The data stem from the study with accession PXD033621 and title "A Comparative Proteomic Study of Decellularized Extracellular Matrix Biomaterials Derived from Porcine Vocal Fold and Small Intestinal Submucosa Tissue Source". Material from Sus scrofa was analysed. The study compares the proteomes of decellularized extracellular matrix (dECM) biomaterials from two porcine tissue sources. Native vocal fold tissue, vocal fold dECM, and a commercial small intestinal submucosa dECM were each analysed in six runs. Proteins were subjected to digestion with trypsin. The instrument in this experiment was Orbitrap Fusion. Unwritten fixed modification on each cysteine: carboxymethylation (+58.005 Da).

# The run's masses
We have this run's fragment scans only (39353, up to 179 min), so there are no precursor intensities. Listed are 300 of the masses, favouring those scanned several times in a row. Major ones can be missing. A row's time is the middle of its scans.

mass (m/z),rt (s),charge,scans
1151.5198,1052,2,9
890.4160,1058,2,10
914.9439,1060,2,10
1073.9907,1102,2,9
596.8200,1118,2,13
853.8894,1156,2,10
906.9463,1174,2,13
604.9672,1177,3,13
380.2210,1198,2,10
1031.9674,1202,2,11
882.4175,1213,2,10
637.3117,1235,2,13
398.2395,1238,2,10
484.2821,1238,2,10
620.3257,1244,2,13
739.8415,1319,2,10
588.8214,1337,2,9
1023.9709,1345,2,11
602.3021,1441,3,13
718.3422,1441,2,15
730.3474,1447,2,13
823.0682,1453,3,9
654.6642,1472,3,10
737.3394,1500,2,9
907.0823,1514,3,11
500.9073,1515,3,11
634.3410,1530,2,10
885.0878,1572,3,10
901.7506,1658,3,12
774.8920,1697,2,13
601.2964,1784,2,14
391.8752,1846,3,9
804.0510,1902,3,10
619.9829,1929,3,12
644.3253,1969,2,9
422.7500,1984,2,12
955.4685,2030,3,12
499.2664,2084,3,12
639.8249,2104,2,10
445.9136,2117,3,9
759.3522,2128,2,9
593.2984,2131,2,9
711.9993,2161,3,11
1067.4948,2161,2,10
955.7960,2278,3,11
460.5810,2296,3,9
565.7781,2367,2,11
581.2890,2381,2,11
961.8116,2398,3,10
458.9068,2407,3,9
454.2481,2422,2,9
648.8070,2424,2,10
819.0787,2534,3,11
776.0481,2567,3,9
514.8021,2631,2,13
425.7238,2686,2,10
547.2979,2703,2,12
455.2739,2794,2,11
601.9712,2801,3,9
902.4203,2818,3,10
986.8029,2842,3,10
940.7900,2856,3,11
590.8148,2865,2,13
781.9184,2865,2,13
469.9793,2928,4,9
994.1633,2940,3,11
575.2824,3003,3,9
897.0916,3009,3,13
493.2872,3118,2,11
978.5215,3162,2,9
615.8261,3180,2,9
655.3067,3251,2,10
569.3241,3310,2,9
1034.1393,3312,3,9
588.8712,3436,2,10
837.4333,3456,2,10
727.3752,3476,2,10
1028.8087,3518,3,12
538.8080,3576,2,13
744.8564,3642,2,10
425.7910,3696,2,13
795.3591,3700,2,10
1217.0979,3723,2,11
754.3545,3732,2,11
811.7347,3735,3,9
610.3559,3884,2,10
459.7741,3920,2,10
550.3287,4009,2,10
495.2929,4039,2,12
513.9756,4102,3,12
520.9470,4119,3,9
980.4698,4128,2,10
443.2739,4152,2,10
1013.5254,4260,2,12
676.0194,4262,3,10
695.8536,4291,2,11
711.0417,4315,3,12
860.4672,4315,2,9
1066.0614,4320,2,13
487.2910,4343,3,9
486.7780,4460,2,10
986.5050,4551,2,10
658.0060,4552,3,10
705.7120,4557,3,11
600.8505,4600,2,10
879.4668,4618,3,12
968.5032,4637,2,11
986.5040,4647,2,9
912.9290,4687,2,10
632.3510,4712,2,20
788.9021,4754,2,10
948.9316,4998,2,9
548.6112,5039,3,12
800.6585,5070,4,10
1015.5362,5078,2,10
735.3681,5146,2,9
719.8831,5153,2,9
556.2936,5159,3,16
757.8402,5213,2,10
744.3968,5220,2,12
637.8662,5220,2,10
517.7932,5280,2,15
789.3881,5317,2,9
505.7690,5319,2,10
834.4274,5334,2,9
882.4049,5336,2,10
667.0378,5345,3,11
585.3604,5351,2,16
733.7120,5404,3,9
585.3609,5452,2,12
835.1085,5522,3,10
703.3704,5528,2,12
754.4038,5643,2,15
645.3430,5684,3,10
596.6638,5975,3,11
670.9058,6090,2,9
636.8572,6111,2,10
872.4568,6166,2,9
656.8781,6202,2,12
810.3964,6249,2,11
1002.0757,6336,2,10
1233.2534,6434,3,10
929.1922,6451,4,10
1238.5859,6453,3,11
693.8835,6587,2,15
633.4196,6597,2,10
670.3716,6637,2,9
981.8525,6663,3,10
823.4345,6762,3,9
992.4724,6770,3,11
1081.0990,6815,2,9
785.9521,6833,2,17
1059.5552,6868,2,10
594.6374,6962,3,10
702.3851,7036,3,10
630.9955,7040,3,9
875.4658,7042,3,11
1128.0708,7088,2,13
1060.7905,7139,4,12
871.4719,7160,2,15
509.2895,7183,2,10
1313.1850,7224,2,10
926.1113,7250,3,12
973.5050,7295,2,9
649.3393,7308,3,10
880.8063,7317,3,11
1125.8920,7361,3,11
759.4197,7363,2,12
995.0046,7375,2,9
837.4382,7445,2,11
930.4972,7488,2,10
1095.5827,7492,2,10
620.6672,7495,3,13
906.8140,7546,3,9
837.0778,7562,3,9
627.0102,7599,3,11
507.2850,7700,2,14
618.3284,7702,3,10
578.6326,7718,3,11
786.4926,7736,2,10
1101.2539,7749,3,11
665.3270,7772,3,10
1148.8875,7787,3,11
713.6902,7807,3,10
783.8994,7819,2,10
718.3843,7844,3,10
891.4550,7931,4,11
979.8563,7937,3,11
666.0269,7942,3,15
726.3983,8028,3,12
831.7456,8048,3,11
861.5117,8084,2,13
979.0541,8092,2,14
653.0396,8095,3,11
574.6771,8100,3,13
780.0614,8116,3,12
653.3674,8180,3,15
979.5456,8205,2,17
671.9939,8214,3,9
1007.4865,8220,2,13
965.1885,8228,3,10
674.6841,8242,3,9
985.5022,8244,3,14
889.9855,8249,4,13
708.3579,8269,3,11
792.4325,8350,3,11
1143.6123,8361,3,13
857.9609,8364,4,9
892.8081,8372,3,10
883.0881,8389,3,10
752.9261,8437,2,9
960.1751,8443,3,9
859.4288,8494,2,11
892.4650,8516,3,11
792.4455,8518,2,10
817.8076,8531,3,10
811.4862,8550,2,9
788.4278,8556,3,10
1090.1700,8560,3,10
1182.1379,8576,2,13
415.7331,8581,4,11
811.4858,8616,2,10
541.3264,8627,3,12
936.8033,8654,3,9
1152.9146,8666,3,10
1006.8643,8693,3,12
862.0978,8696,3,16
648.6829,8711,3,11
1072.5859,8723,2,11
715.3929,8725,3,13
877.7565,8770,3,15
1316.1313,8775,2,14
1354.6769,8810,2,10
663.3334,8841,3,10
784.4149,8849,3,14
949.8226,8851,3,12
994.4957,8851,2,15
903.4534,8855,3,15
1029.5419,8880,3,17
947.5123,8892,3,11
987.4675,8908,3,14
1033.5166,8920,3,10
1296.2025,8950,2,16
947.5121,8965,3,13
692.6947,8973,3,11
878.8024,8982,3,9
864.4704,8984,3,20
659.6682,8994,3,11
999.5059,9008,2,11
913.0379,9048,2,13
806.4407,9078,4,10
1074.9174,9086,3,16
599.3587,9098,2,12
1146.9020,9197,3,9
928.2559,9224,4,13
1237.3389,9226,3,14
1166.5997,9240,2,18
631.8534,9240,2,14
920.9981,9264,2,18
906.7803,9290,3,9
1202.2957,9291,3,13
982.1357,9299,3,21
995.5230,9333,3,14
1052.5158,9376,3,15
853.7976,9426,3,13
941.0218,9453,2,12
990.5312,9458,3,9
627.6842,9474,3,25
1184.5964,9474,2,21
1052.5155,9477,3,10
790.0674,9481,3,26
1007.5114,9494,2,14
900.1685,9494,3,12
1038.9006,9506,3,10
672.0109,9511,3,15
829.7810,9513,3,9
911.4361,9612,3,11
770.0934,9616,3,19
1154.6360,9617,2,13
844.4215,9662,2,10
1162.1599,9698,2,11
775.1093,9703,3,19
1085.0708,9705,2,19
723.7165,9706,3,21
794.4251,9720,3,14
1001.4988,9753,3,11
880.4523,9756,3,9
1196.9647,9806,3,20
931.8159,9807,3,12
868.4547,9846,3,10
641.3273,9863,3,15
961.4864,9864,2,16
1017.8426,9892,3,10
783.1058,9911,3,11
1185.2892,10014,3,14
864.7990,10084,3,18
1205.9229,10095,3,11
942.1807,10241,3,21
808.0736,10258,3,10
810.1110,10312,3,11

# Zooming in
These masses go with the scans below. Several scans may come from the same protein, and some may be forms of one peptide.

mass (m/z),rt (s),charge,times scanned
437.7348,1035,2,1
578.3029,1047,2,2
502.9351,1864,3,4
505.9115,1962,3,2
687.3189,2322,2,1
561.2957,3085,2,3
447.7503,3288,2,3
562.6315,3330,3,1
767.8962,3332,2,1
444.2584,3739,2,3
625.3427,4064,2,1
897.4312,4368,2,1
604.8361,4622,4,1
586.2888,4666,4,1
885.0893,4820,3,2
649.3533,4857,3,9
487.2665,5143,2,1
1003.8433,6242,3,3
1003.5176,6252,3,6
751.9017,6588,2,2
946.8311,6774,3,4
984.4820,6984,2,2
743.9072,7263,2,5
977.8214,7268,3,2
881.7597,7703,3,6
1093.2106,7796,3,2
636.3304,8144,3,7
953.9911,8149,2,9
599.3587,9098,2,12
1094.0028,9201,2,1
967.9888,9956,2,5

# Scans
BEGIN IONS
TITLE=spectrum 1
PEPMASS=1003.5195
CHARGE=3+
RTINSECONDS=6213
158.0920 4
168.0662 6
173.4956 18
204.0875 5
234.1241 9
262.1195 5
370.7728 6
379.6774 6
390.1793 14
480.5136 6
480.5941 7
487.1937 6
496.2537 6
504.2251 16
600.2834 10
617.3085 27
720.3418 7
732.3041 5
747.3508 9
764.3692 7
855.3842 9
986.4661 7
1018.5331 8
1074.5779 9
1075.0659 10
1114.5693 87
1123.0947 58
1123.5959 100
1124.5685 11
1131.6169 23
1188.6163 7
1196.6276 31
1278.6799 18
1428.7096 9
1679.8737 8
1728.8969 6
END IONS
Peaks accounted for: 1123.5959 = y21^2+ isotope | 1114.5693 = y10 | 1123.0947 = y21^2+ | 1196.6276 = y22^2+ | 617.3085 = b5 | 504.2251 = b4 | 390.1793 = b3 | 600.2834 = b5-NH3 | 234.1241 = a2 | 1074.5779 = y20^2+ | 747.3508 = b6-NH3 | 1428.7096 = y13 | 1188.6163 = b22^2+ | 720.3418 = y6 | 764.3692 = b6 | 487.1937 = b4-NH3 | 262.1195 = b2
Candidate sequences:
1. NFQNIFPPSATLHLSNIPPSISEEDLK (0.90)

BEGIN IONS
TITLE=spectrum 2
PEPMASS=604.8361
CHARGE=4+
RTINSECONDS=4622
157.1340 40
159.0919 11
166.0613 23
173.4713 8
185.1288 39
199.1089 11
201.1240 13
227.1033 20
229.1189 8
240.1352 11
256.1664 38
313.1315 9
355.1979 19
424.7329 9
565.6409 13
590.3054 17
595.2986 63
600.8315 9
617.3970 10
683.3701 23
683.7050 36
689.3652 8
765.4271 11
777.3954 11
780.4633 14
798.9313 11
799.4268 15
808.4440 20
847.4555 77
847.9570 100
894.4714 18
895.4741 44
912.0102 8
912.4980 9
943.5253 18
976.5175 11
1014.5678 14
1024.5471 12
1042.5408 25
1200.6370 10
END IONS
Peaks accounted for: 847.9570 = y15^2+ isotope | 847.4555 = y15^2+ | 157.1340 = a2 | 185.1288 = b2 | 256.1664 = b3 | 683.7050 = y18^3+ isotope | 683.3701 = y18^3+ | 355.1979 = internal PEK | 943.5253 = y8 | 799.4268 = y14^2+ isotope | 1014.5678 = y9 | 780.4633 = y7 | 201.1240 = y2-NH3 | 1024.5471 = y18^2+ | 159.0919 = immonium W | 798.9313 = y14^2+ | 1200.6370 = y10 | 617.3970 = y6 | 600.8315 = y10^2+
Candidate sequences:
1. LAALPEKPPAIDWAYYKATVAK (0.90)

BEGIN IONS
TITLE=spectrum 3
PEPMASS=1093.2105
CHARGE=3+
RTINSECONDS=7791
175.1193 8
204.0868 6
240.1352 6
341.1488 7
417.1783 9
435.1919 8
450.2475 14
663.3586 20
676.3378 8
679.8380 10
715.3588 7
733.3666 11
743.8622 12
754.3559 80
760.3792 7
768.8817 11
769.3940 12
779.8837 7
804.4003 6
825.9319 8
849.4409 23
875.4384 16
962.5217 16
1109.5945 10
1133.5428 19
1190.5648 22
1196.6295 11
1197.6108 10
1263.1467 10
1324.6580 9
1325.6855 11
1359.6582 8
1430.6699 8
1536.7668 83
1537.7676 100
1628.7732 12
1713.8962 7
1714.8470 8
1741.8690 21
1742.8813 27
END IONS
Peaks accounted for: 1537.7676 = y12 isotope | 1536.7668 = y12 | 754.3559 = b6 | 1742.8813 = b19 isotope | 849.4409 = y6 | 1190.5648 = b12 | 1741.8690 = b19 | 663.3586 = y5 | 1133.5428 = b11 | 962.5217 = y7 | 450.2475 = y3 | 743.8622 = b16^2+ | 1628.7732 = b18 | 768.8817 = y12^2+ | 1196.6295 = y9 | 679.8380 = b14^2+ | 1109.5945 = y8 | 417.1783 = b4-H2O | 175.1193 = y1 | 435.1919 = b4 | 341.1488 = internal PDQ | 715.3588 = b15^2+ | 760.3792 = y12-NH3^2+ | 240.1352 = internal PAA
Candidate sequences:
1. [Acetyl]-AAYSYRPGPGAGPAAGAALPDQSFLWNVFQR (0.99)

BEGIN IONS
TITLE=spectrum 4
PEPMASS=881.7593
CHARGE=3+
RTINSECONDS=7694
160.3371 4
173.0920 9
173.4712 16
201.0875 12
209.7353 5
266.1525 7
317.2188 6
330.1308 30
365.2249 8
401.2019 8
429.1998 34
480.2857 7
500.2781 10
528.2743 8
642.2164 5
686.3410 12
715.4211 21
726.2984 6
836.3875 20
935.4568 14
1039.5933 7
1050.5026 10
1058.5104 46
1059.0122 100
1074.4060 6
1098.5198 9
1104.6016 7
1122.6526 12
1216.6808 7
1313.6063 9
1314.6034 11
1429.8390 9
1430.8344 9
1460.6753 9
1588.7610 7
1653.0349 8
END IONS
Peaks accounted for: 1059.0122 = y18^2+ isotope | 1058.5104 = y18^2+ | 429.1998 = b4 | 330.1308 = b3 | 836.3875 = y7 | 935.4568 = y8 | 201.0875 = b2 | 1314.6034 = y11 isotope | 1098.5198 = y9 | 1460.6753 = y12 | 173.0920 = a2 | 1313.6063 = y11 | 401.2019 = a4 | 528.2743 = b5 | 266.1525 = internal PPA | 317.2188 = y3
Candidate sequences:
1. AEEVVPPAVYQFSQYVCEQTGLK (0.99)

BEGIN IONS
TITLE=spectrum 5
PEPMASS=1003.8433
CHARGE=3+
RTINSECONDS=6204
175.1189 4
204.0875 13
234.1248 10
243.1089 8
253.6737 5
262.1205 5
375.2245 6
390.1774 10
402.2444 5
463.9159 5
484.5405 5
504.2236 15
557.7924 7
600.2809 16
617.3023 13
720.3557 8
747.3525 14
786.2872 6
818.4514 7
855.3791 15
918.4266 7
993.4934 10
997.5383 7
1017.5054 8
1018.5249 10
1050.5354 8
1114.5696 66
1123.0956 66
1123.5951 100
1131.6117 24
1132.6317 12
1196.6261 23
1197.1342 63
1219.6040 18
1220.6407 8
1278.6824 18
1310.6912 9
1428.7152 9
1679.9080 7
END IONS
Compared with scan 1, this peptide measures about 0.97 Da heavier. Recurring here: that scan's b2, b3, b4, b5, y6 and y10. Moved by the same mass, divided by the ion's charge: that scan's y21^2+ to 1123.5951, y22^2+ to 1197.1342.
Peaks accounted for: 1123.5951 = y21^2+ | 1114.5696 = y10 | 1197.1342 = y22^2+ | 600.2809 = b5-NH3 | 504.2236 = b4 | 747.3525 = b6-NH3 | 617.3023 = b5 | 390.1774 = b3 | 234.1248 = a2 | 1310.6912 = y24^2+ | 1017.5054 = y9 | 720.3557 = y6 | 243.1089 = internal QN | 557.7924 = y10^2+ | 375.2245 = y3 | 262.1205 = b2
Candidate sequences:
1. NFQNIFPPSATLHLSN[Deamidated]IPPSISEEDLK (0.50)

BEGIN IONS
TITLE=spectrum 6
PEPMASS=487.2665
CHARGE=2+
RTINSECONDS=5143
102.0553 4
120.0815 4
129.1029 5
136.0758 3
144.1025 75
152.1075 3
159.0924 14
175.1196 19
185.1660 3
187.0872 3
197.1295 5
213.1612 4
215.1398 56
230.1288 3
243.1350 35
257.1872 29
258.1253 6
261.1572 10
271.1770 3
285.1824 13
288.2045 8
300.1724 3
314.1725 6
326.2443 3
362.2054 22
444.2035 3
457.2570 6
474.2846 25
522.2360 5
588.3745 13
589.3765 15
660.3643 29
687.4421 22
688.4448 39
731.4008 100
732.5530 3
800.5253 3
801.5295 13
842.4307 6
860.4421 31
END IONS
Peaks accounted for: 731.4008 = y5 | 215.1398 = a2 | 243.1350 = b2 | 860.4421 = y6 | 660.3643 = y4 | 474.2846 = y3 | 175.1196 = y1 | 159.0924 = immonium W | 288.2045 = y2 | 842.4307 = y6-H2O | 457.2570 = y3-NH3 | 258.1253 = internal AW | 314.1725 = b3 | 102.0553 = immonium E | 230.1288 = internal AW-CO | 300.1724 = internal WL | 271.1770 = y2-NH3 | 444.2035 = internal AWW
Candidate sequences:
1. LEAWWLR (0.98)

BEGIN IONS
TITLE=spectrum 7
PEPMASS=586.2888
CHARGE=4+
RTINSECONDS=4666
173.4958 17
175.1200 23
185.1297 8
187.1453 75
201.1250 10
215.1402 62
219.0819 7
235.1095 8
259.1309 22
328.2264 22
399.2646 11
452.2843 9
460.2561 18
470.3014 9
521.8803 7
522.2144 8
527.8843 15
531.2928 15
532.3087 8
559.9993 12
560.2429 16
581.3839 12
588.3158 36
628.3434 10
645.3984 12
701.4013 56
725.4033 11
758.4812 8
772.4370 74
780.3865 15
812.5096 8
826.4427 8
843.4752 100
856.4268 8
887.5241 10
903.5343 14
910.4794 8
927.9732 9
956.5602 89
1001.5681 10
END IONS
Peaks accounted for: 215.1402 = a2 | 560.2429 = b5 | 903.5343 = y8 | 826.4427 = y14^2+
Candidate sequences:
1. IEDMAMMTHLHEPGVLYNLK (0.60)

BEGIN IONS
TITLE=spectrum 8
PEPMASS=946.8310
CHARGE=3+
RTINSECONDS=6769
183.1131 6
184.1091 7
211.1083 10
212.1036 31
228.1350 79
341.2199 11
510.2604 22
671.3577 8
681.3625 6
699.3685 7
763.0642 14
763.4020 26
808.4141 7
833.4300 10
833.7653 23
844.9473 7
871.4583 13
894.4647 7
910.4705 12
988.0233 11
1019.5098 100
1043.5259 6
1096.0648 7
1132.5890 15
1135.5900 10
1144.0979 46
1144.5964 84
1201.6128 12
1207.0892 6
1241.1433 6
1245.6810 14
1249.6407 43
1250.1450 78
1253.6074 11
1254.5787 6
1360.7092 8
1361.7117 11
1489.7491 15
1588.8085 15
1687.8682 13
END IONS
Peaks accounted for: 1019.5098 = y8 | 1144.5964 = y20^2+ isotope | 228.1350 = b2 | 1250.1450 = b23-H2O^2+ | 1144.0979 = y20^2+ | 1249.6407 = y22^2+ | 212.1036 = internal PN | 833.7653 = y22^3+ isotope | 510.2604 = y8^2+ | 1489.7491 = y12 | 1132.5890 = y9 | 1588.8085 = y13 | 1245.6810 = y10 | 1361.7117 = y11 isotope | 341.2199 = b3 | 988.0233 = y17^2+ | 211.1083 = b2-NH3 | 833.4300 = y22^3+ | 1135.5900 = y20-NH3^2+ | 1360.7092 = y11 | 671.3577 = y5 | 808.4141 = y6 | 184.1091 = internal PN-CO
Candidate sequences:
1. LNIPNPSQTSVVVEDLLPNHSYVFR (0.99)

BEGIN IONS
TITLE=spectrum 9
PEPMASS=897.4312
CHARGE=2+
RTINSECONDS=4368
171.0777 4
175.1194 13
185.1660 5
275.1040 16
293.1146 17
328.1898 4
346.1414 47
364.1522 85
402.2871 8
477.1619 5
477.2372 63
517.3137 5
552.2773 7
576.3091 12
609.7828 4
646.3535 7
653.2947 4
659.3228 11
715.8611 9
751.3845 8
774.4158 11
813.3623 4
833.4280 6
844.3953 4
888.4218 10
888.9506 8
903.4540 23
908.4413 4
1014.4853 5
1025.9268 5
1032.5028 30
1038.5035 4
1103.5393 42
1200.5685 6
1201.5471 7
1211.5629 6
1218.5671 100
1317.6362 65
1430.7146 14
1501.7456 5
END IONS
Peaks accounted for: 1218.5671 = y10 | 364.1522 = b3 | 1317.6362 = y11 | 477.2372 = b4 | 346.1414 = b3-H2O | 1103.5393 = y9 | 1032.5028 = y8 | 903.4540 = y7 | 293.1146 = b2 | 275.1040 = b2-H2O | 1430.7146 = y12 | 175.1194 = y1 | 576.3091 = b5 | 659.3228 = y11^2+ | 774.4158 = y6 | 888.4218 = precursor-H2O^2+ | 715.8611 = y12^2+ | 402.2871 = y3 | 751.3845 = y13^2+ | 646.3535 = y5 | 552.2773 = y9^2+ | 1201.5471 = y10-NH3 | 1200.5685 = y10-H2O | 517.3137 = y4 | 1501.7456 = y13 | 1014.4853 = y8-H2O | 328.1898 = internal LVD | 609.7828 = y10^2+
Candidate sequences:
1. [Formyl]-YTALVDAEEQEDVKR (0.85)

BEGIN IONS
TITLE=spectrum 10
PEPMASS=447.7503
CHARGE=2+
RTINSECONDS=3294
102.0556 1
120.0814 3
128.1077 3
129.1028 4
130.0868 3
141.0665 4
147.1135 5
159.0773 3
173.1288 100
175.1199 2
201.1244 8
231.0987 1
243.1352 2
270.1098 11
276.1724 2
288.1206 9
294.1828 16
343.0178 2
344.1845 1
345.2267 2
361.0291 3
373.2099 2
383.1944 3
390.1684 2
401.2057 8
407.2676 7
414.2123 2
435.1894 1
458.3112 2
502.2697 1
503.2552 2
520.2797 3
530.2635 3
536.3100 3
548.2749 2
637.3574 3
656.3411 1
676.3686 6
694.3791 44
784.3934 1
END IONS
Peaks accounted for: 173.1288 = a2 | 694.3791 = y6 | 294.1828 = y2 | 270.1098 = internal GTE-H2O | 288.1206 = internal GTE | 201.1244 = b2 | 401.2057 = internal LGTE | 407.2676 = y3 | 676.3686 = y6-H2O | 147.1135 = y1 | 129.1028 = y1-H2O | 141.0665 = internal GT-H2O | 120.0814 = immonium F | 637.3574 = y5 | 536.3100 = y4 | 130.0868 = y1-NH3 | 159.0773 = internal GT | 276.1724 = y2-H2O | 243.1352 = internal EL | 231.0987 = internal TE | 102.0556 = immonium E | 344.1845 = internal TEL
Candidate sequences:
1. SLGTELFK (0.99)

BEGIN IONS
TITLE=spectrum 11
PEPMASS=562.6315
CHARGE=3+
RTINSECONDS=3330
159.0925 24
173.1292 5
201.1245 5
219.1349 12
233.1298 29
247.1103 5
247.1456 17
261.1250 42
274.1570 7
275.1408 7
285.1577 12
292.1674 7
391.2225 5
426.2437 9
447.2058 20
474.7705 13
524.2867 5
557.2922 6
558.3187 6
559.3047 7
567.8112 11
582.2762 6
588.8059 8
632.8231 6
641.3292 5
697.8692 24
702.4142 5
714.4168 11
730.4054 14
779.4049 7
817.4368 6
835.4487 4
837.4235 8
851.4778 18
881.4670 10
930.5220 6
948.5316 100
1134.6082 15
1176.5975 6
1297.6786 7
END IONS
Peaks accounted for: 948.5316 = y8 | 261.1250 = internal YP | 233.1298 = internal YP-CO | 159.0925 = immonium W | 697.8692 = y11^2+ | 447.2058 = internal PYW | 851.4778 = y7 | 1134.6082 = y9 | 730.4054 = internal PHRPIE | 474.7705 = y8^2+ | 219.1349 = y2 | 567.8112 = y9^2+ | 714.4168 = y6 | 426.2437 = y7^2+ | 837.4235 = internal PYWPHR | 274.1570 = b2-H2O | 292.1674 = b2 | 779.4049 = y12^2+ | 275.1408 = b2-NH3 | 1297.6786 = y10 | 930.5220 = y8-H2O | 558.3187 = y5 | 201.1245 = y2-H2O | 391.2225 = internal PHR
Candidate sequences:
1. KYPYWPHRPIESL (0.99)

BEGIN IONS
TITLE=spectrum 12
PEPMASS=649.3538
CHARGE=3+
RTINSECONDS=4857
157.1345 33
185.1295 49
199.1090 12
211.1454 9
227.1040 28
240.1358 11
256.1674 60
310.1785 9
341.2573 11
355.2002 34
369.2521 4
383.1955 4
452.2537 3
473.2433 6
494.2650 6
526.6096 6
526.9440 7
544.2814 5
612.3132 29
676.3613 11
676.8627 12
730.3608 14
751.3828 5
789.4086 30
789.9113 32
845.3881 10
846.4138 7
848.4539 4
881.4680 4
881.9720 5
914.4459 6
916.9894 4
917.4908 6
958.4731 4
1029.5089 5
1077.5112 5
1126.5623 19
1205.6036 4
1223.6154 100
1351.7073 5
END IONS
Relative to scan 2, the neutral mass is about 470.28 Da lighter. Shared peaks include scan 2's b2 and b3. Moved by the same mass, divided by the ion's charge: that scan's y7 to 310.1785 (y2 here), y8 to 473.2433 (y3 here), y9 to 544.2814 (y4 here), y10 to 730.3608 (y5 here), y15^2+ to 612.3132 (y10^2+ here).
Peaks accounted for: 1223.6154 = y10 | 256.1674 = b3 | 185.1295 = b2 | 355.2002 = internal PEK | 157.1345 = a2 | 789.9113 = y13^2+ isotope | 789.4086 = y13^2+ | 612.3132 = y10^2+ | 227.1040 = internal PE | 1126.5623 = y9 | 730.3608 = y5 | 676.8627 = y11^2+ isotope | 199.1090 = internal PE-CO | 676.3613 = y11^2+ | 341.2573 = a4 | 845.3881 = y6 | 211.1454 = internal LP | 310.1785 = y2 | 494.2650 = internal PPAID | 473.2433 = y3 | 917.4908 = y16^2+ isotope | 881.9720 = y15^2+ isotope | 1029.5089 = y8 | 1351.7073 = y11 | 544.2814 = y4 | 958.4731 = y7 | 1205.6036 = y10-H2O | 881.4680 = y15^2+ | 369.2521 = b4 | 916.9894 = y16^2+ | 452.2537 = internal PEKP
Candidate sequences:
1. LAALPEKPPAIDWAYYK (0.99)

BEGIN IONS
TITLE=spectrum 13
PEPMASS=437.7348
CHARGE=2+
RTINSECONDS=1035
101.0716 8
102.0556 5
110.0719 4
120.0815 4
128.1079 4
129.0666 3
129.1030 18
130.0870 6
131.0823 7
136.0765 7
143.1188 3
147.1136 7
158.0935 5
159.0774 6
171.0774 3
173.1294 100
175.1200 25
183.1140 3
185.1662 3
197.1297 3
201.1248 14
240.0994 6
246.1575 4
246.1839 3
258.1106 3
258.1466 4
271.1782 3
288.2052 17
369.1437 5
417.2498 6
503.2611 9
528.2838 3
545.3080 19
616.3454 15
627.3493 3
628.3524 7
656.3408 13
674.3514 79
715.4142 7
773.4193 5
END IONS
Peaks accounted for: 173.1294 = a2 | 674.3514 = y5 | 175.1200 = y1 | 545.3080 = y4 | 288.2052 = y2 | 201.1248 = b2 | 656.3408 = y5-H2O | 101.0716 = immonium Q | 417.2498 = y3 | 240.0994 = internal EQ-H2O | 102.0556 = immonium E | 773.4193 = y6 | 158.0935 = y1-NH3 | 528.2838 = y4-NH3 | 183.1140 = b2-H2O | 258.1106 = internal EQ | 271.1782 = y2-NH3
Candidate sequences:
1. TVEQEIR (0.90)
2. TVEQELR (0.05)

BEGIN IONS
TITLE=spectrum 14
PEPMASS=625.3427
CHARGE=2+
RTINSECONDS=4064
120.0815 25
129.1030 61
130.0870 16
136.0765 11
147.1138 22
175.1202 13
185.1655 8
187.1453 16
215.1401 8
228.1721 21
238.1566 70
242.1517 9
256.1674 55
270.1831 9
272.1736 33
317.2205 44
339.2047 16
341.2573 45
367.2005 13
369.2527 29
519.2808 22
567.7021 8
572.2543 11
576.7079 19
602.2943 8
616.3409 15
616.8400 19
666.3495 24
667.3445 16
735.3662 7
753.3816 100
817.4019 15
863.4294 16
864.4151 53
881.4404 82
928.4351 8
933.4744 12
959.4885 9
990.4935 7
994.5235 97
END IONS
Peaks accounted for: 753.3816 = y7 | 994.5235 = y9 | 881.4404 = y8 | 238.1566 = b2-H2O | 129.1030 = a1 | 256.1674 = b2 | 864.4151 = y8-NH3 | 341.2573 = a3 | 317.2205 = y3 | 369.2527 = b3 | 120.0815 = immonium F | 666.3495 = y6 | 147.1138 = y1 | 519.2808 = y5 | 228.1721 = a2 | 616.8400 = precursor-NH3^2+ | 863.4294 = y8-H2O | 130.0870 = y1-NH3 | 616.3409 = precursor-H2O^2+ | 933.4744 = b8 | 242.1517 = internal LQ | 735.3662 = y7-H2O | 990.4935 = b9
Candidate sequences:
1. [Formyl]-KVLQSFSDGLK (0.60)
2. K[Formyl]VLQSFSDGLK (0.05)

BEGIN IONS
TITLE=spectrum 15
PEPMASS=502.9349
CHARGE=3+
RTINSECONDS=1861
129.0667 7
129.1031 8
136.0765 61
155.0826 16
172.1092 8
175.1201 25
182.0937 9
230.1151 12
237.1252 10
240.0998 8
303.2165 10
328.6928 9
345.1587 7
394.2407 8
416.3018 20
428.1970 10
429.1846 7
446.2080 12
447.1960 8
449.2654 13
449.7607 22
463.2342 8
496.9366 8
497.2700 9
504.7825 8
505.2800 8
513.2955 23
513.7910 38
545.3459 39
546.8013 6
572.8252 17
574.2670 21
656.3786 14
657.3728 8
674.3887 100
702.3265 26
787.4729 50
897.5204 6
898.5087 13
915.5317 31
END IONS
Peaks accounted for: 674.3887 = y5 | 136.0765 = immonium Y | 787.4729 = y6 | 545.3459 = y4 | 513.7910 = y8-NH3^2+ | 915.5317 = y7 | 702.3265 = b6-H2O | 175.1201 = y1 | 513.2955 = y8-H2O^2+ | 449.7607 = y7-NH3^2+ | 574.2670 = b5-H2O | 416.3018 = y3 | 572.8252 = y9^2+ | 656.3786 = y5-H2O | 449.2654 = y7-H2O^2+ | 898.5087 = y7-NH3 | 446.2080 = b4-H2O | 230.1151 = internal TQ | 303.2165 = y2 | 182.0937 = b2-H2O | 328.6928 = y5-H2O^2+ | 497.2700 = precursor-H2O^3+ isotope | 447.1960 = b4-NH3 | 394.2407 = y6^2+ | 172.1092 = a2 | 496.9366 = precursor-H2O^3+ | 345.1587 = b3-H2O | 897.5204 = y7-H2O
Candidate sequences:
1. QAYTQQIEELKR (0.99)

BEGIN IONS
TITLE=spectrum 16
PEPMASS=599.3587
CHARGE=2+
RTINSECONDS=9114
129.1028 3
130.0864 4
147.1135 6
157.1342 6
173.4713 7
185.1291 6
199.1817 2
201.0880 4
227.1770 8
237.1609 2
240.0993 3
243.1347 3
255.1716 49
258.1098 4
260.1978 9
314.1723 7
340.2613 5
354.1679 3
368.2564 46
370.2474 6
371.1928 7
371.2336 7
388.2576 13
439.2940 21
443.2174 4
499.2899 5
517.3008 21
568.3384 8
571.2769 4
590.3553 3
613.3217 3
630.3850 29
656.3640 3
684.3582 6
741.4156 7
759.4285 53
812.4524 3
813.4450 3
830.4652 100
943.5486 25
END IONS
Peaks accounted for: none made
Candidate sequences: unassigned

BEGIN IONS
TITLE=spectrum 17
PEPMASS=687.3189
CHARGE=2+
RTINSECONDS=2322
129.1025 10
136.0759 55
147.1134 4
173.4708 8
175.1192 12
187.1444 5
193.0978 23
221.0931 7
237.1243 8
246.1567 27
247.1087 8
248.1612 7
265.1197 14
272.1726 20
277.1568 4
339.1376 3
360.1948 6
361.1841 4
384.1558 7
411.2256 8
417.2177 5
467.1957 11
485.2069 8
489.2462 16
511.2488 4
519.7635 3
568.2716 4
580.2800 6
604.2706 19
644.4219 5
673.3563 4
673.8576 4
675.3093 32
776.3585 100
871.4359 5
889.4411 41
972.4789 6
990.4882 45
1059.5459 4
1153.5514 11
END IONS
Peaks accounted for: 776.3585 = y7 | 136.0759 = immonium Y | 990.4882 = y9 | 889.4411 = y8 | 675.3093 = y6 | 246.1567 = y2 | 193.0978 = a2 | 604.2706 = y5 | 489.2462 = y4 | 265.1197 = internal YT | 175.1192 = y1 | 1153.5514 = y10 | 467.1957 = b4-H2O | 237.1243 = internal YT-CO | 485.2069 = b4 | 247.1087 = internal YT-H2O | 221.0931 = b2 | 384.1558 = b3 | 972.4789 = y9-H2O | 580.2800 = b5-H2O | 871.4359 = y8-H2O | 568.2716 = y10-H2O^2+ | 361.1841 = y3
Candidate sequences:
1. GYYTLTADQDAR (0.99)

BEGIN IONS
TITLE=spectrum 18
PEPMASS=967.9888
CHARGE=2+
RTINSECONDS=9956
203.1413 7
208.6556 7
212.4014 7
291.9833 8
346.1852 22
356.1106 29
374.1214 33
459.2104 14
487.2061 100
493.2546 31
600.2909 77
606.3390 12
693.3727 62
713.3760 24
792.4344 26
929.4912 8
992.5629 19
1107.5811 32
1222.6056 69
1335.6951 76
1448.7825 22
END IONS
Peaks accounted for: 487.2061 = b4 | 600.2909 = b5 | 1335.6951 = y12 | 1222.6056 = y11 | 693.3727 = y6 | 374.1214 = b3 | 1107.5811 = y10 | 493.2546 = y4 | 356.1106 = b3-H2O | 792.4344 = y7 | 713.3760 = b6 | 346.1852 = y3 | 1448.7825 = y13 | 992.5629 = y9 | 459.2104 = a4 | 606.3390 = y5
Candidate sequences:
1. [Formyl]-ETDLLLDDSLVSLFGNR (0.90)

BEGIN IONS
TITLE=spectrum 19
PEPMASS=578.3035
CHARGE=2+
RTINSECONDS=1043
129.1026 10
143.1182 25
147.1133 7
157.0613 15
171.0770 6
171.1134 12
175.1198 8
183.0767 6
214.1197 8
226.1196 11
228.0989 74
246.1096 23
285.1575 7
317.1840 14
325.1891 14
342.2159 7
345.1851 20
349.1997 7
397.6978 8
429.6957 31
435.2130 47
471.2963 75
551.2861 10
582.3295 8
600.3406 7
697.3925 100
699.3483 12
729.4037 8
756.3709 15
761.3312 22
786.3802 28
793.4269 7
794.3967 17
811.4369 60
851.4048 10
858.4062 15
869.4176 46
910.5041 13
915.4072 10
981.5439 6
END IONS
Peaks accounted for: 697.3925 = y6 | 471.2963 = y4 | 228.0989 = b3-H2O | 811.4369 = y7 | 143.1182 = internal AV-CO | 246.1096 = b3 | 157.0613 = b2-H2O | 325.1891 = internal PQV | 910.5041 = y8 | 171.1134 = internal AV | 226.1196 = internal PQ | 129.1026 = y1-H2O | 551.2861 = internal PEPQV | 214.1197 = internal VN | 582.3295 = y5-H2O | 147.1133 = y1 | 349.1997 = y6^2+ | 600.3406 = y5 | 285.1575 = internal AVN | 793.4269 = y7-H2O | 981.5439 = y9
Candidate sequences:
1. SSAVNPEPQVK (0.99)

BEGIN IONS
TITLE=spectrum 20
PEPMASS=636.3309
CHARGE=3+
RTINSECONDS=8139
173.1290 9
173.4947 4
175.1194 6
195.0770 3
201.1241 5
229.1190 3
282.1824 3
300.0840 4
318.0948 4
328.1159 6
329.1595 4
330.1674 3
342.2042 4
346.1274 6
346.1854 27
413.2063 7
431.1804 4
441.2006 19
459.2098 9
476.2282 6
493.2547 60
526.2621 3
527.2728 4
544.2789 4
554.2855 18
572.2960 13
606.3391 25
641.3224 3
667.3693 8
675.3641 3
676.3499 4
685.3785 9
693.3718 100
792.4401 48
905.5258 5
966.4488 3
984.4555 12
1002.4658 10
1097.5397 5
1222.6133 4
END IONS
Compared with scan 18, this peptide measures about 27.99 Da lighter. Recurring here: that scan's y3, y4, y5, y6, y7 and y11. Moved by the same mass: scan 18's b3 to 346.1274, b4 to 459.2098, b5 to 572.2960, b6 to 685.3785.
Peaks accounted for: 693.3718 = y6 | 493.2547 = y4 | 792.4401 = y7 | 346.1854 = y3 | 606.3391 = y5 | 441.2006 = b4-H2O | 572.2960 = b5 | 984.4555 = b9-H2O | 1002.4658 = b9 | 459.2098 = b4 | 173.1290 = internal SL-CO | 685.3785 = b6 | 667.3693 = b6-H2O | 346.1274 = b3 | 476.2282 = y4-NH3 | 328.1159 = b3-H2O | 175.1194 = y1 | 905.5258 = y8 | 201.1241 = internal SL | 1097.5397 = b10-H2O | 342.2042 = internal DLL | 300.0840 = internal DDS-H2O | 676.3499 = y6-NH3 | 329.1595 = y3-NH3 | 1222.6133 = y11 | 431.1804 = internal LDDS | 318.0948 = internal DDS | 229.1190 = internal DL | 675.3641 = y6-H2O | 330.1674 = internal TDL
Candidate sequences:
1. ETDLLLDDSLVSLFGNR (0.99)

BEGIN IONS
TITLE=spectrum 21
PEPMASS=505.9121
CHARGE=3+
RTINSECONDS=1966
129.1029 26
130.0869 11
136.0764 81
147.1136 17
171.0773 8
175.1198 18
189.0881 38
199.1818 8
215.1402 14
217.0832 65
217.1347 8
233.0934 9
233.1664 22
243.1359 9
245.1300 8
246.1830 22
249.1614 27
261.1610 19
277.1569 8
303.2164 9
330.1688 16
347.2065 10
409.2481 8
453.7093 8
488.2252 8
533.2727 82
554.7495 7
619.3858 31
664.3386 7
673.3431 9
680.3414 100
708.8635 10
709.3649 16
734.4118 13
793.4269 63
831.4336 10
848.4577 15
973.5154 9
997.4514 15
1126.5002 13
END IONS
Peaks accounted for: 136.0764 = immonium Y | 249.1614 = a2 | 129.1029 = y1-H2O | 147.1136 = y1 | 997.4514 = y8 | 1126.5002 = y9 | 130.0869 = y1-NH3 | 277.1569 = b2 | 554.7495 = y9-H2O^2+
Candidate sequences:
1. YLIEEDEDAYKK (0.90)

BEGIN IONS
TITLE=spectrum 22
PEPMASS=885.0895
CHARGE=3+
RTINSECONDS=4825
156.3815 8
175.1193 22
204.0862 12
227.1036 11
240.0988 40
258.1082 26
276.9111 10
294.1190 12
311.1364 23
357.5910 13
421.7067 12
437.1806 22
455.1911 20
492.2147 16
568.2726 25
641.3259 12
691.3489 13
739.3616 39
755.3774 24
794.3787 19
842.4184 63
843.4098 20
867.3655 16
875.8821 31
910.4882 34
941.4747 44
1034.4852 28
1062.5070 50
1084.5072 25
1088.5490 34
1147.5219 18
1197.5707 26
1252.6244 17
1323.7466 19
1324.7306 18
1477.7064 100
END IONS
Peaks accounted for: 1477.7064 = y13 | 842.4184 = y8 | 941.4747 = y9 | 240.0988 = b2-H2O | 739.3616 = y13^2+ | 1088.5490 = y10 | 1034.4852 = y18^2+ | 258.1082 = b2 | 568.2726 = b6-H2O | 755.3774 = y7 | 311.1364 = b3-H2O | 175.1193 = y1 | 455.1911 = b5-H2O | 794.3787 = y14-H2O^2+ | 421.7067 = y8^2+ | 227.1036 = internal PE
Candidate sequences:
1. EQASGIVSFEQPEYFVSSGEHVAR (0.90)

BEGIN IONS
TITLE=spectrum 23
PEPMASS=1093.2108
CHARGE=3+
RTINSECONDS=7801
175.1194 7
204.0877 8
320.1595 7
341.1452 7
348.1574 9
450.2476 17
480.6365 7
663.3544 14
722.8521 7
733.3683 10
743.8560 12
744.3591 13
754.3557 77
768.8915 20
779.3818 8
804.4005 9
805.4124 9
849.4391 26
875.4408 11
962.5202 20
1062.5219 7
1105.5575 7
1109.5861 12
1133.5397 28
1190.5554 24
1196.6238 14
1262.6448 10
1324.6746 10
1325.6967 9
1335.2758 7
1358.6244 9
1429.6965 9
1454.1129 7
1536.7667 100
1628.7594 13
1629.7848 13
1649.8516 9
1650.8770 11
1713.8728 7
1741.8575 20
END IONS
Same precursor as scan 3 and at about the same time. Recurring here: that scan's y3, y5, y6, y7, y8, y9, y12 and y12^2+.
Peaks accounted for: 1536.7667 = y12 | 754.3557 = b6 | 1133.5397 = b11 | 849.4391 = y6 | 1190.5554 = b12 | 768.8915 = y12^2+ | 962.5202 = y7 | 1741.8575 = b19 | 450.2476 = y3 | 663.3544 = y5 | 1196.6238 = y9 | 1628.7594 = b18 | 744.3591 = b16^2+ isotope | 1109.5861 = y8 | 743.8560 = b16^2+ | 1262.6448 = y25^2+ | 1324.6746 = y10 | 348.1574 = b3 | 1429.6965 = b15 | 1358.6244 = b14 | 1649.8516 = y13 | 779.3818 = b17^2+ | 320.1595 = a3 | 1713.8728 = a19 | 175.1194 = y1 | 341.1452 = internal PDQ
Candidate sequences:
1. [Acetyl]-AAYSYRPGPGAGPAAGAALPDQSFLWNVFQR (0.99)

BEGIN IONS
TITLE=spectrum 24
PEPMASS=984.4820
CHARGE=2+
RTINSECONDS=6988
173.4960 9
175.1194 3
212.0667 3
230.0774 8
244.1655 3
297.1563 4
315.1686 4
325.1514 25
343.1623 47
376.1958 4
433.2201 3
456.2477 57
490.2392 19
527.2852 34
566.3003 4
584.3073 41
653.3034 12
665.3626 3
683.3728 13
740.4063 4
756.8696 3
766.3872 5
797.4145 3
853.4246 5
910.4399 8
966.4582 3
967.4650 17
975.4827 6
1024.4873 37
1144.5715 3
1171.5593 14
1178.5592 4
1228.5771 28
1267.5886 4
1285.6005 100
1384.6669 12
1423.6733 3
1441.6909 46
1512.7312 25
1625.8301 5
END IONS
Peaks accounted for: 1285.6005 = y15 | 456.2477 = b5 | 343.1623 = b4 | 1441.6909 = y17 | 584.3073 = b7 | 1024.4873 = y12 | 527.2852 = b6 | 1228.5771 = y14 | 325.1514 = b4-H2O | 1512.7312 = y18 | 490.2392 = y6 | 967.4650 = y11 | 1171.5593 = y13 | 683.3728 = b8 | 653.3034 = y7 | 1384.6669 = y16 | 910.4399 = y10 | 230.0774 = b3 | 975.4827 = precursor-H2O^2+ | 853.4246 = y9 | 766.3872 = y8 | 1625.8301 = y19 | 1267.5886 = y15-H2O | 315.1686 = a4 | 566.3003 = b7-H2O | 740.4063 = b9 | 376.1958 = y4 | 665.3626 = b8-H2O | 797.4145 = b10 | 433.2201 = y5 | 1423.6733 = y17-H2O | 212.0667 = b3-H2O | 756.8696 = y18^2+ | 175.1194 = y1
Candidate sequences:
1. [Formyl]-GGSLLAGVGGFGGGSLYGGGGSR (0.85)

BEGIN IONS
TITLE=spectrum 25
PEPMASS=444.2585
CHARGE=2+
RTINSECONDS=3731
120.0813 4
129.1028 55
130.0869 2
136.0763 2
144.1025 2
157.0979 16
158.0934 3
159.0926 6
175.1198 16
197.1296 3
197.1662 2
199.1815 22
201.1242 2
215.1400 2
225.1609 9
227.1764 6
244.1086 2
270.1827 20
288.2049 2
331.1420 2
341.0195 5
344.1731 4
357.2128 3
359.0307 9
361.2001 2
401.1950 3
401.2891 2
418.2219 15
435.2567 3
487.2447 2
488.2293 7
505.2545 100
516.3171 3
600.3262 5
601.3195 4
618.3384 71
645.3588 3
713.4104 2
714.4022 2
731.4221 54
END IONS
Peaks accounted for: 505.2545 = y4 | 618.3384 = y5 | 129.1028 = a2 | 731.4221 = y6 | 199.1815 = internal LL-CO | 270.1827 = b3 | 157.0979 = b2 | 175.1198 = y1 | 418.2219 = y3 | 488.2293 = y4-NH3 | 159.0926 = immonium W | 227.1764 = internal LL | 600.3262 = y5-H2O | 344.1731 = y2-NH3 | 401.1950 = y3-NH3 | 158.0934 = y1-NH3 | 357.2128 = y6-H2O^2+ | 435.2567 = precursor-H2O^2+ | 244.1086 = internal GW | 201.1242 = internal LS | 361.2001 = y2 | 487.2447 = y4-H2O | 714.4022 = y6-NH3 | 331.1420 = internal SGW
Candidate sequences:
1. GVLLSGWR (0.99)

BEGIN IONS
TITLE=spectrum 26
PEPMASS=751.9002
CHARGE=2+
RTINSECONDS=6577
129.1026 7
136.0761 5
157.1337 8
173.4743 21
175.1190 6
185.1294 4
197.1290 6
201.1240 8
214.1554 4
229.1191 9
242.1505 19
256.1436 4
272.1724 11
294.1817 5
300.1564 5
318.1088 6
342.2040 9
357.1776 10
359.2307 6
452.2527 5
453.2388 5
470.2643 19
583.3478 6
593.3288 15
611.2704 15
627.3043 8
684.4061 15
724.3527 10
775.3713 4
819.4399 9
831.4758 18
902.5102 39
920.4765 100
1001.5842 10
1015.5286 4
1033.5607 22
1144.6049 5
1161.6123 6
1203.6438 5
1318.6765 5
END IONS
Peaks accounted for: 902.5102 = y8 | 831.4758 = y7 | 684.4061 = y6 | 593.3288 = y10-H2O^2+ | 272.1724 = y2 | 1001.5842 = y9 | 157.1337 = a2 | 175.1190 = y1 | 1318.6765 = y11 | 1203.6438 = y10 | 300.1564 = b3 | 185.1294 = b2
Candidate sequences:
1. AIDW[Oxidation]VAFGEIIPR (0.90)

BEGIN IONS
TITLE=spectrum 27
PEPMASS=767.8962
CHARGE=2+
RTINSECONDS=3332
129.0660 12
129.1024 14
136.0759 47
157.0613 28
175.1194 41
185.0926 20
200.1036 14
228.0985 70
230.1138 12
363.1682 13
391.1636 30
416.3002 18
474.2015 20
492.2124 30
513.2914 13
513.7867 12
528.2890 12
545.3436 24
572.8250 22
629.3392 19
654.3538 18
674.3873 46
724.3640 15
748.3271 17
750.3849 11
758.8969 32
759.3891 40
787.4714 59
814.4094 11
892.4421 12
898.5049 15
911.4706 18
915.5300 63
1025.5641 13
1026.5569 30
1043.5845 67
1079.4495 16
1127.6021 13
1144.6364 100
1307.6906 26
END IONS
Compared with scan 15, the neutral mass is about 27.99 Da heavier. The peaks in common include that scan's y1, y3, y4, y5, y6, y7 and y9^2+.
Peaks accounted for: 1144.6364 = y9 | 228.0985 = b2 | 1043.5845 = y8 | 915.5300 = y7 | 787.4714 = y6 | 136.0759 = immonium Y | 674.3873 = y5 | 175.1194 = y1 | 759.3891 = precursor-NH3^2+ | 758.8969 = precursor-H2O^2+ | 1026.5569 = y8-NH3 | 492.2124 = b4 | 391.1636 = b3 | 157.0613 = b1 | 1307.6906 = y10 | 545.3436 = y4 | 572.8250 = y9^2+ | 474.2015 = b4-H2O | 654.3538 = y10^2+ | 416.3002 = y3 | 748.3271 = b6 | 898.5049 = y7-NH3 | 200.1036 = a2 | 363.1682 = a3 | 513.2914 = y8-H2O^2+ | 1127.6021 = y9-NH3 | 129.0660 = a1 | 230.1138 = internal TQ | 513.7867 = y8-NH3^2+
Candidate sequences:
1. [Formyl]-QAYTQQIEELKR (0.90)

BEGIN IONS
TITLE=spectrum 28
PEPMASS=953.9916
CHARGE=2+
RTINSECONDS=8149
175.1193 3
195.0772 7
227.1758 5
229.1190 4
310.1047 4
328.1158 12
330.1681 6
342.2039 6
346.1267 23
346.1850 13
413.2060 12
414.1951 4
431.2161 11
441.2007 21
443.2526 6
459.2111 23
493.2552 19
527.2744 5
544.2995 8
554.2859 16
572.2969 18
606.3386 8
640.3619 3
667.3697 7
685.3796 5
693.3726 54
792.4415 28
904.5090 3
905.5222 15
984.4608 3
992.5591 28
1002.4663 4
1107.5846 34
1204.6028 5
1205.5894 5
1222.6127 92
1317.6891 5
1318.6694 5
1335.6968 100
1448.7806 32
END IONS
Same neutral mass as scan 20, at another charge and at about the same time. Shared peaks include scan 20's y1, y3, y4, y5, y6, y7, y8 and y11.
Peaks accounted for: 1335.6968 = y12 | 1222.6127 = y11 | 693.3726 = y6 | 1107.5846 = y10 | 1448.7806 = y13 | 792.4415 = y7 | 992.5591 = y9 | 459.2111 = b4 | 346.1267 = b3 | 441.2007 = b4-H2O | 493.2552 = y4 | 572.2969 = b5 | 905.5222 = y8 | 346.1850 = y3 | 328.1158 = b3-H2O | 431.2161 = a4 | 606.3386 = y5 | 544.2995 = a5 | 667.3697 = b6-H2O | 443.2526 = internal TDLL | 330.1681 = internal TDL | 342.2039 = internal DLL | 685.3796 = b6 | 1204.6028 = y11-H2O | 1205.5894 = y11-NH3 | 1317.6891 = y12-H2O | 1318.6694 = y12-NH3 | 227.1758 = internal LL | 229.1190 = internal DL | 1002.4663 = b9 | 984.4608 = b9-H2O | 175.1193 = y1
Candidate sequences:
1. ETDLLLDDSLVSLFGNR (0.99)

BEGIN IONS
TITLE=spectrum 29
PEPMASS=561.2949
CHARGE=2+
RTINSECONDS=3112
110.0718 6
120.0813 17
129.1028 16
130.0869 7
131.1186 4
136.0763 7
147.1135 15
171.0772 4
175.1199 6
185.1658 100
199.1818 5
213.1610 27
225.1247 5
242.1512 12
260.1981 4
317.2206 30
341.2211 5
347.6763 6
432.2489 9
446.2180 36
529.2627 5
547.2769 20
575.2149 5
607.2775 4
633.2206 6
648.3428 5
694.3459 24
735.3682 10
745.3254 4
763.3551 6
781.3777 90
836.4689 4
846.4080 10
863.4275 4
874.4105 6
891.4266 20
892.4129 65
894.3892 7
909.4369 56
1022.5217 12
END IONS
Peaks accounted for: 185.1658 = a2 | 781.3777 = y7 | 892.4129 = y8-NH3 | 909.4369 = y8 | 446.2180 = y8-H2O^2+ | 317.2206 = y3 | 213.1610 = b2 | 694.3459 = y6 | 891.4266 = y8-H2O | 547.2769 = y5 | 120.0813 = immonium F | 129.1028 = y1-H2O | 147.1135 = y1 | 1022.5217 = y9 | 242.1512 = internal LQ | 432.2489 = y4 | 130.0869 = y1-NH3 | 347.6763 = y6^2+ | 529.2627 = y5-H2O | 341.2211 = b3 | 260.1981 = y2
Candidate sequences:
1. VLQSFS[Formyl]DGLK (0.90)

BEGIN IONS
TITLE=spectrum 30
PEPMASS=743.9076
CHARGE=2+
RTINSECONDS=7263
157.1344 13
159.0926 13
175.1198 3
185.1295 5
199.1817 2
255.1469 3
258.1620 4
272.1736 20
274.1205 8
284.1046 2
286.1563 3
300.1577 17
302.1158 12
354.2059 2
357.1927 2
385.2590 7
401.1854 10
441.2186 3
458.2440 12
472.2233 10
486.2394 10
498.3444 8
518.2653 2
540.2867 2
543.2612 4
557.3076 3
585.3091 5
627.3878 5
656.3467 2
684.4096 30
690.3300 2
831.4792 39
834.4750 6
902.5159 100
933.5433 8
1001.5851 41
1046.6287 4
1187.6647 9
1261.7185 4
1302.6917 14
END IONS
Relative to scan 26, this peptide measures about 15.99 Da lighter. The peaks in common include that scan's b2, b3, y1, y2, y6, y7, y8 and y9. Shifted by that mass: scan 26's y10 to 1187.6647, y11 to 1302.6917.
Peaks accounted for: 902.5159 = y8 | 1001.5851 = y9 | 831.4792 = y7 | 684.4096 = y6 | 272.1736 = y2 | 300.1577 = b3 | 1302.6917 = y11 | 159.0926 = immonium W | 157.1344 = a2 | 458.2440 = a4 | 302.1158 = internal DW | 401.1854 = internal DWV | 486.2394 = b4 | 472.2233 = internal DWVA | 1187.6647 = y10 | 498.3444 = y4 | 274.1205 = internal DW-CO | 385.2590 = y3 | 627.3878 = y5 | 585.3091 = b5 | 185.1295 = b2 | 258.1620 = internal WV-CO | 255.1469 = y2-NH3 | 175.1198 = y1 | 286.1563 = internal WV | 656.3467 = b6 | 357.1927 = internal WVA
Candidate sequences:
1. AIDWVAFGEIIPR (0.99)
Likely co-fragmented peptide: LISQIVSSITASLR, 2+, precursor 744.44. Ions: 834.4750 = y8 | 933.5433 = y9 | 1046.6287 = y10 | 1261.7185 = y12

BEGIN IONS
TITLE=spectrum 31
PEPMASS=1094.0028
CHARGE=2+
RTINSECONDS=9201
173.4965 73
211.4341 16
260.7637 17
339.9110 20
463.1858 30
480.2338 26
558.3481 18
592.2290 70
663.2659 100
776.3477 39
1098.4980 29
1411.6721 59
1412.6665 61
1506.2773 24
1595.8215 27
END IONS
Peaks accounted for: 663.2659 = b6 | 592.2290 = b5 | 1412.6665 = y12 isotope | 1411.6721 = y12 | 776.3477 = b7 | 463.1858 = b4 | 1098.4980 = y9
Candidate sequences:
1. [Formyl]-TAFDEAIAELDTLNEESYK (0.40)

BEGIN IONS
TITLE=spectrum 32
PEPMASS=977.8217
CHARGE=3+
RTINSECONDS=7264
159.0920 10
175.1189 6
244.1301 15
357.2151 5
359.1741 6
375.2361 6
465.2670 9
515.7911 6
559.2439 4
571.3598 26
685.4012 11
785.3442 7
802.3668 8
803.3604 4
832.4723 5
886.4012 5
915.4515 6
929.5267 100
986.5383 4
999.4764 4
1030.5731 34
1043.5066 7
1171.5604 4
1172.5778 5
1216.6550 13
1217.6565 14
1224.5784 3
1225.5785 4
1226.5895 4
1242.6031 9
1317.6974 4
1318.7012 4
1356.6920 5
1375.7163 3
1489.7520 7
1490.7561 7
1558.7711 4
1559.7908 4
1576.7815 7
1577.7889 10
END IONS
Peaks accounted for: 929.5267 = y8 | 1030.5731 = y9 | 571.3598 = y5 | 244.1301 = b3 | 1217.6565 = y10 isotope | 1216.6550 = y10 | 685.4012 = y6 | 1577.7889 = y14 isotope | 159.0920 = immonium W | 1242.6031 = b12 | 465.2670 = y8^2+ | 802.3668 = b8 | 1490.7561 = y13 isotope | 1576.7815 = y14 | 1489.7520 = y13 | 1043.5066 = b10 | 175.1189 = y1 | 359.1741 = internal PFN | 515.7911 = y9^2+ | 915.4515 = b9 | 375.2361 = y3 | 832.4723 = y7 | 357.2151 = b4 | 1318.7012 = y11 isotope | 1317.6974 = y11 | 1171.5604 = b11 | 1558.7711 = y14-H2O | 1226.5895 = b12-NH3 isotope | 1225.5785 = b12-NH3
Candidate sequences:
1. SGVISDNELQQALSN[Deamidated]GTWTPFNPVTVR (0.85)

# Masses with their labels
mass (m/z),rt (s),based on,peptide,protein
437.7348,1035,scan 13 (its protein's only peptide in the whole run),TVEQEIR,TRDN (rests on one peptide)
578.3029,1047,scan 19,SSAVNPEPQVK,HP1BP3
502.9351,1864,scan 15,QAYTQQIEELKR,MYH2
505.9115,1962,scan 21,YLIEEDEDAYKK,Large ribosomal subunit protein uL18 (A0A8D0TQL2)
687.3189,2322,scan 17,GYYTLTADQDAR,ITGB4
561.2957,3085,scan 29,VLQSFS[Formyl]DGLK,HBB (or a close relative)
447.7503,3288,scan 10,SLGTELFK,MYH2
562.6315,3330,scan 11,KYPYWPHRPIESL,ATP5PD
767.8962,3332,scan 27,[Formyl]-QAYTQQIEELKR,MYH2
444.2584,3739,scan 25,GVLLSGWR,MUC5B
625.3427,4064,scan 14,[Formyl]-KVLQSFSDGLK (uncertain),"HBB (or a close relative), if the peptide is right"
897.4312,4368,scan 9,[Formyl]-YTALVDAEEQEDVKR,ATP5PD
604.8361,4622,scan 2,LAALPEKPPAIDWAYYKATVAK,ATP5PD
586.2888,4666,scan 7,IEDMAMMTHLHEPGVLYNLK (uncertain),"MYH2, if the peptide is right"
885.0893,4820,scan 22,EQASGIVSFEQPEYFVSSGEHVAR,ITGB4
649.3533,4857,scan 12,LAALPEKPPAIDWAYYK,ATP5PD
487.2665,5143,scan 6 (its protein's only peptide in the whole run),LEAWWLR,EGF-like domain-containing protein (A0A8D0MZU0) (rests on one peptide)
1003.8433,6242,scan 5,NFQNIFPPSATLHLSN[Deamidated]IPPSISEEDLK (uncertain),"PTBP1, if the peptide is right"
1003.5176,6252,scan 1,NFQNIFPPSATLHLSNIPPSISEEDLK,PTBP1
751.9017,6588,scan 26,AIDW[Oxidation]VAFGEIIPR,ATP5PD
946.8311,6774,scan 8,LNIPNPSQTSVVVEDLLPNHSYVFR,ITGB4
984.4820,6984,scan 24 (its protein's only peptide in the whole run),[Formyl]-GGSLLAGVGGFGGGSLYGGGGSR,KRT15 (or a close relative) (rests on one peptide)
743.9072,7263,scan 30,AIDWVAFGEIIPR,ATP5PD
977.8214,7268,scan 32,SGVISDNELQQALSN[Deamidated]GTWTPFNPVTVR,PDCD6
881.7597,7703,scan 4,AEEVVPPAVYQFSQYVCEQTGLK,MICOS13
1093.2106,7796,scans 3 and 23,[Acetyl]-AAYSYRPGPGAGPAAGAALPDQSFLWNVFQR,PDCD6
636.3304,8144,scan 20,ETDLLLDDSLVSLFGNR,PRDX5
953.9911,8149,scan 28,ETDLLLDDSLVSLFGNR,PRDX5
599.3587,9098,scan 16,unassigned,-
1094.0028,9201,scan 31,[Formyl]-TAFDEAIAELDTLNEESYK (only a guess),"14-3-3 protein beta/alpha (A0A480LG53), if the peptide is right"
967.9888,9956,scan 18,[Formyl]-ETDLLLDDSLVSLFGNR,PRDX5

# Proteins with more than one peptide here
- Scans 2, 9, 11, 12, 26 and 30: 5 peptides of ATP synthase peripheral stalk subunit d, mitochondrial (ATP5PD, A0A8D0MU98). These scans cover residues 20-32, 52-73, 96-110 and 159-171 of its 171 residues.
- Scans 3, 23 and 32: 2 peptides of Programmed cell death protein 6 (PDCD6, A0A8D1IS48). These scans cover residues 2-32 and 178-204 of its 329 residues.
- Scans 8, 17 and 22: 3 peptides of Integrin beta (ITGB4, A0A8D0UQH9). These scans cover residues 920-931, 987-1010 and 1621-1645 of its 1868 residues.
- Scans 10, 15 and 27: 2 peptides of Myosin-2 (MYH2, Q9TV63). These scans cover residues 1310-1321 and 1480-1487 of its 1939 residues. Scan 7 may belong here too.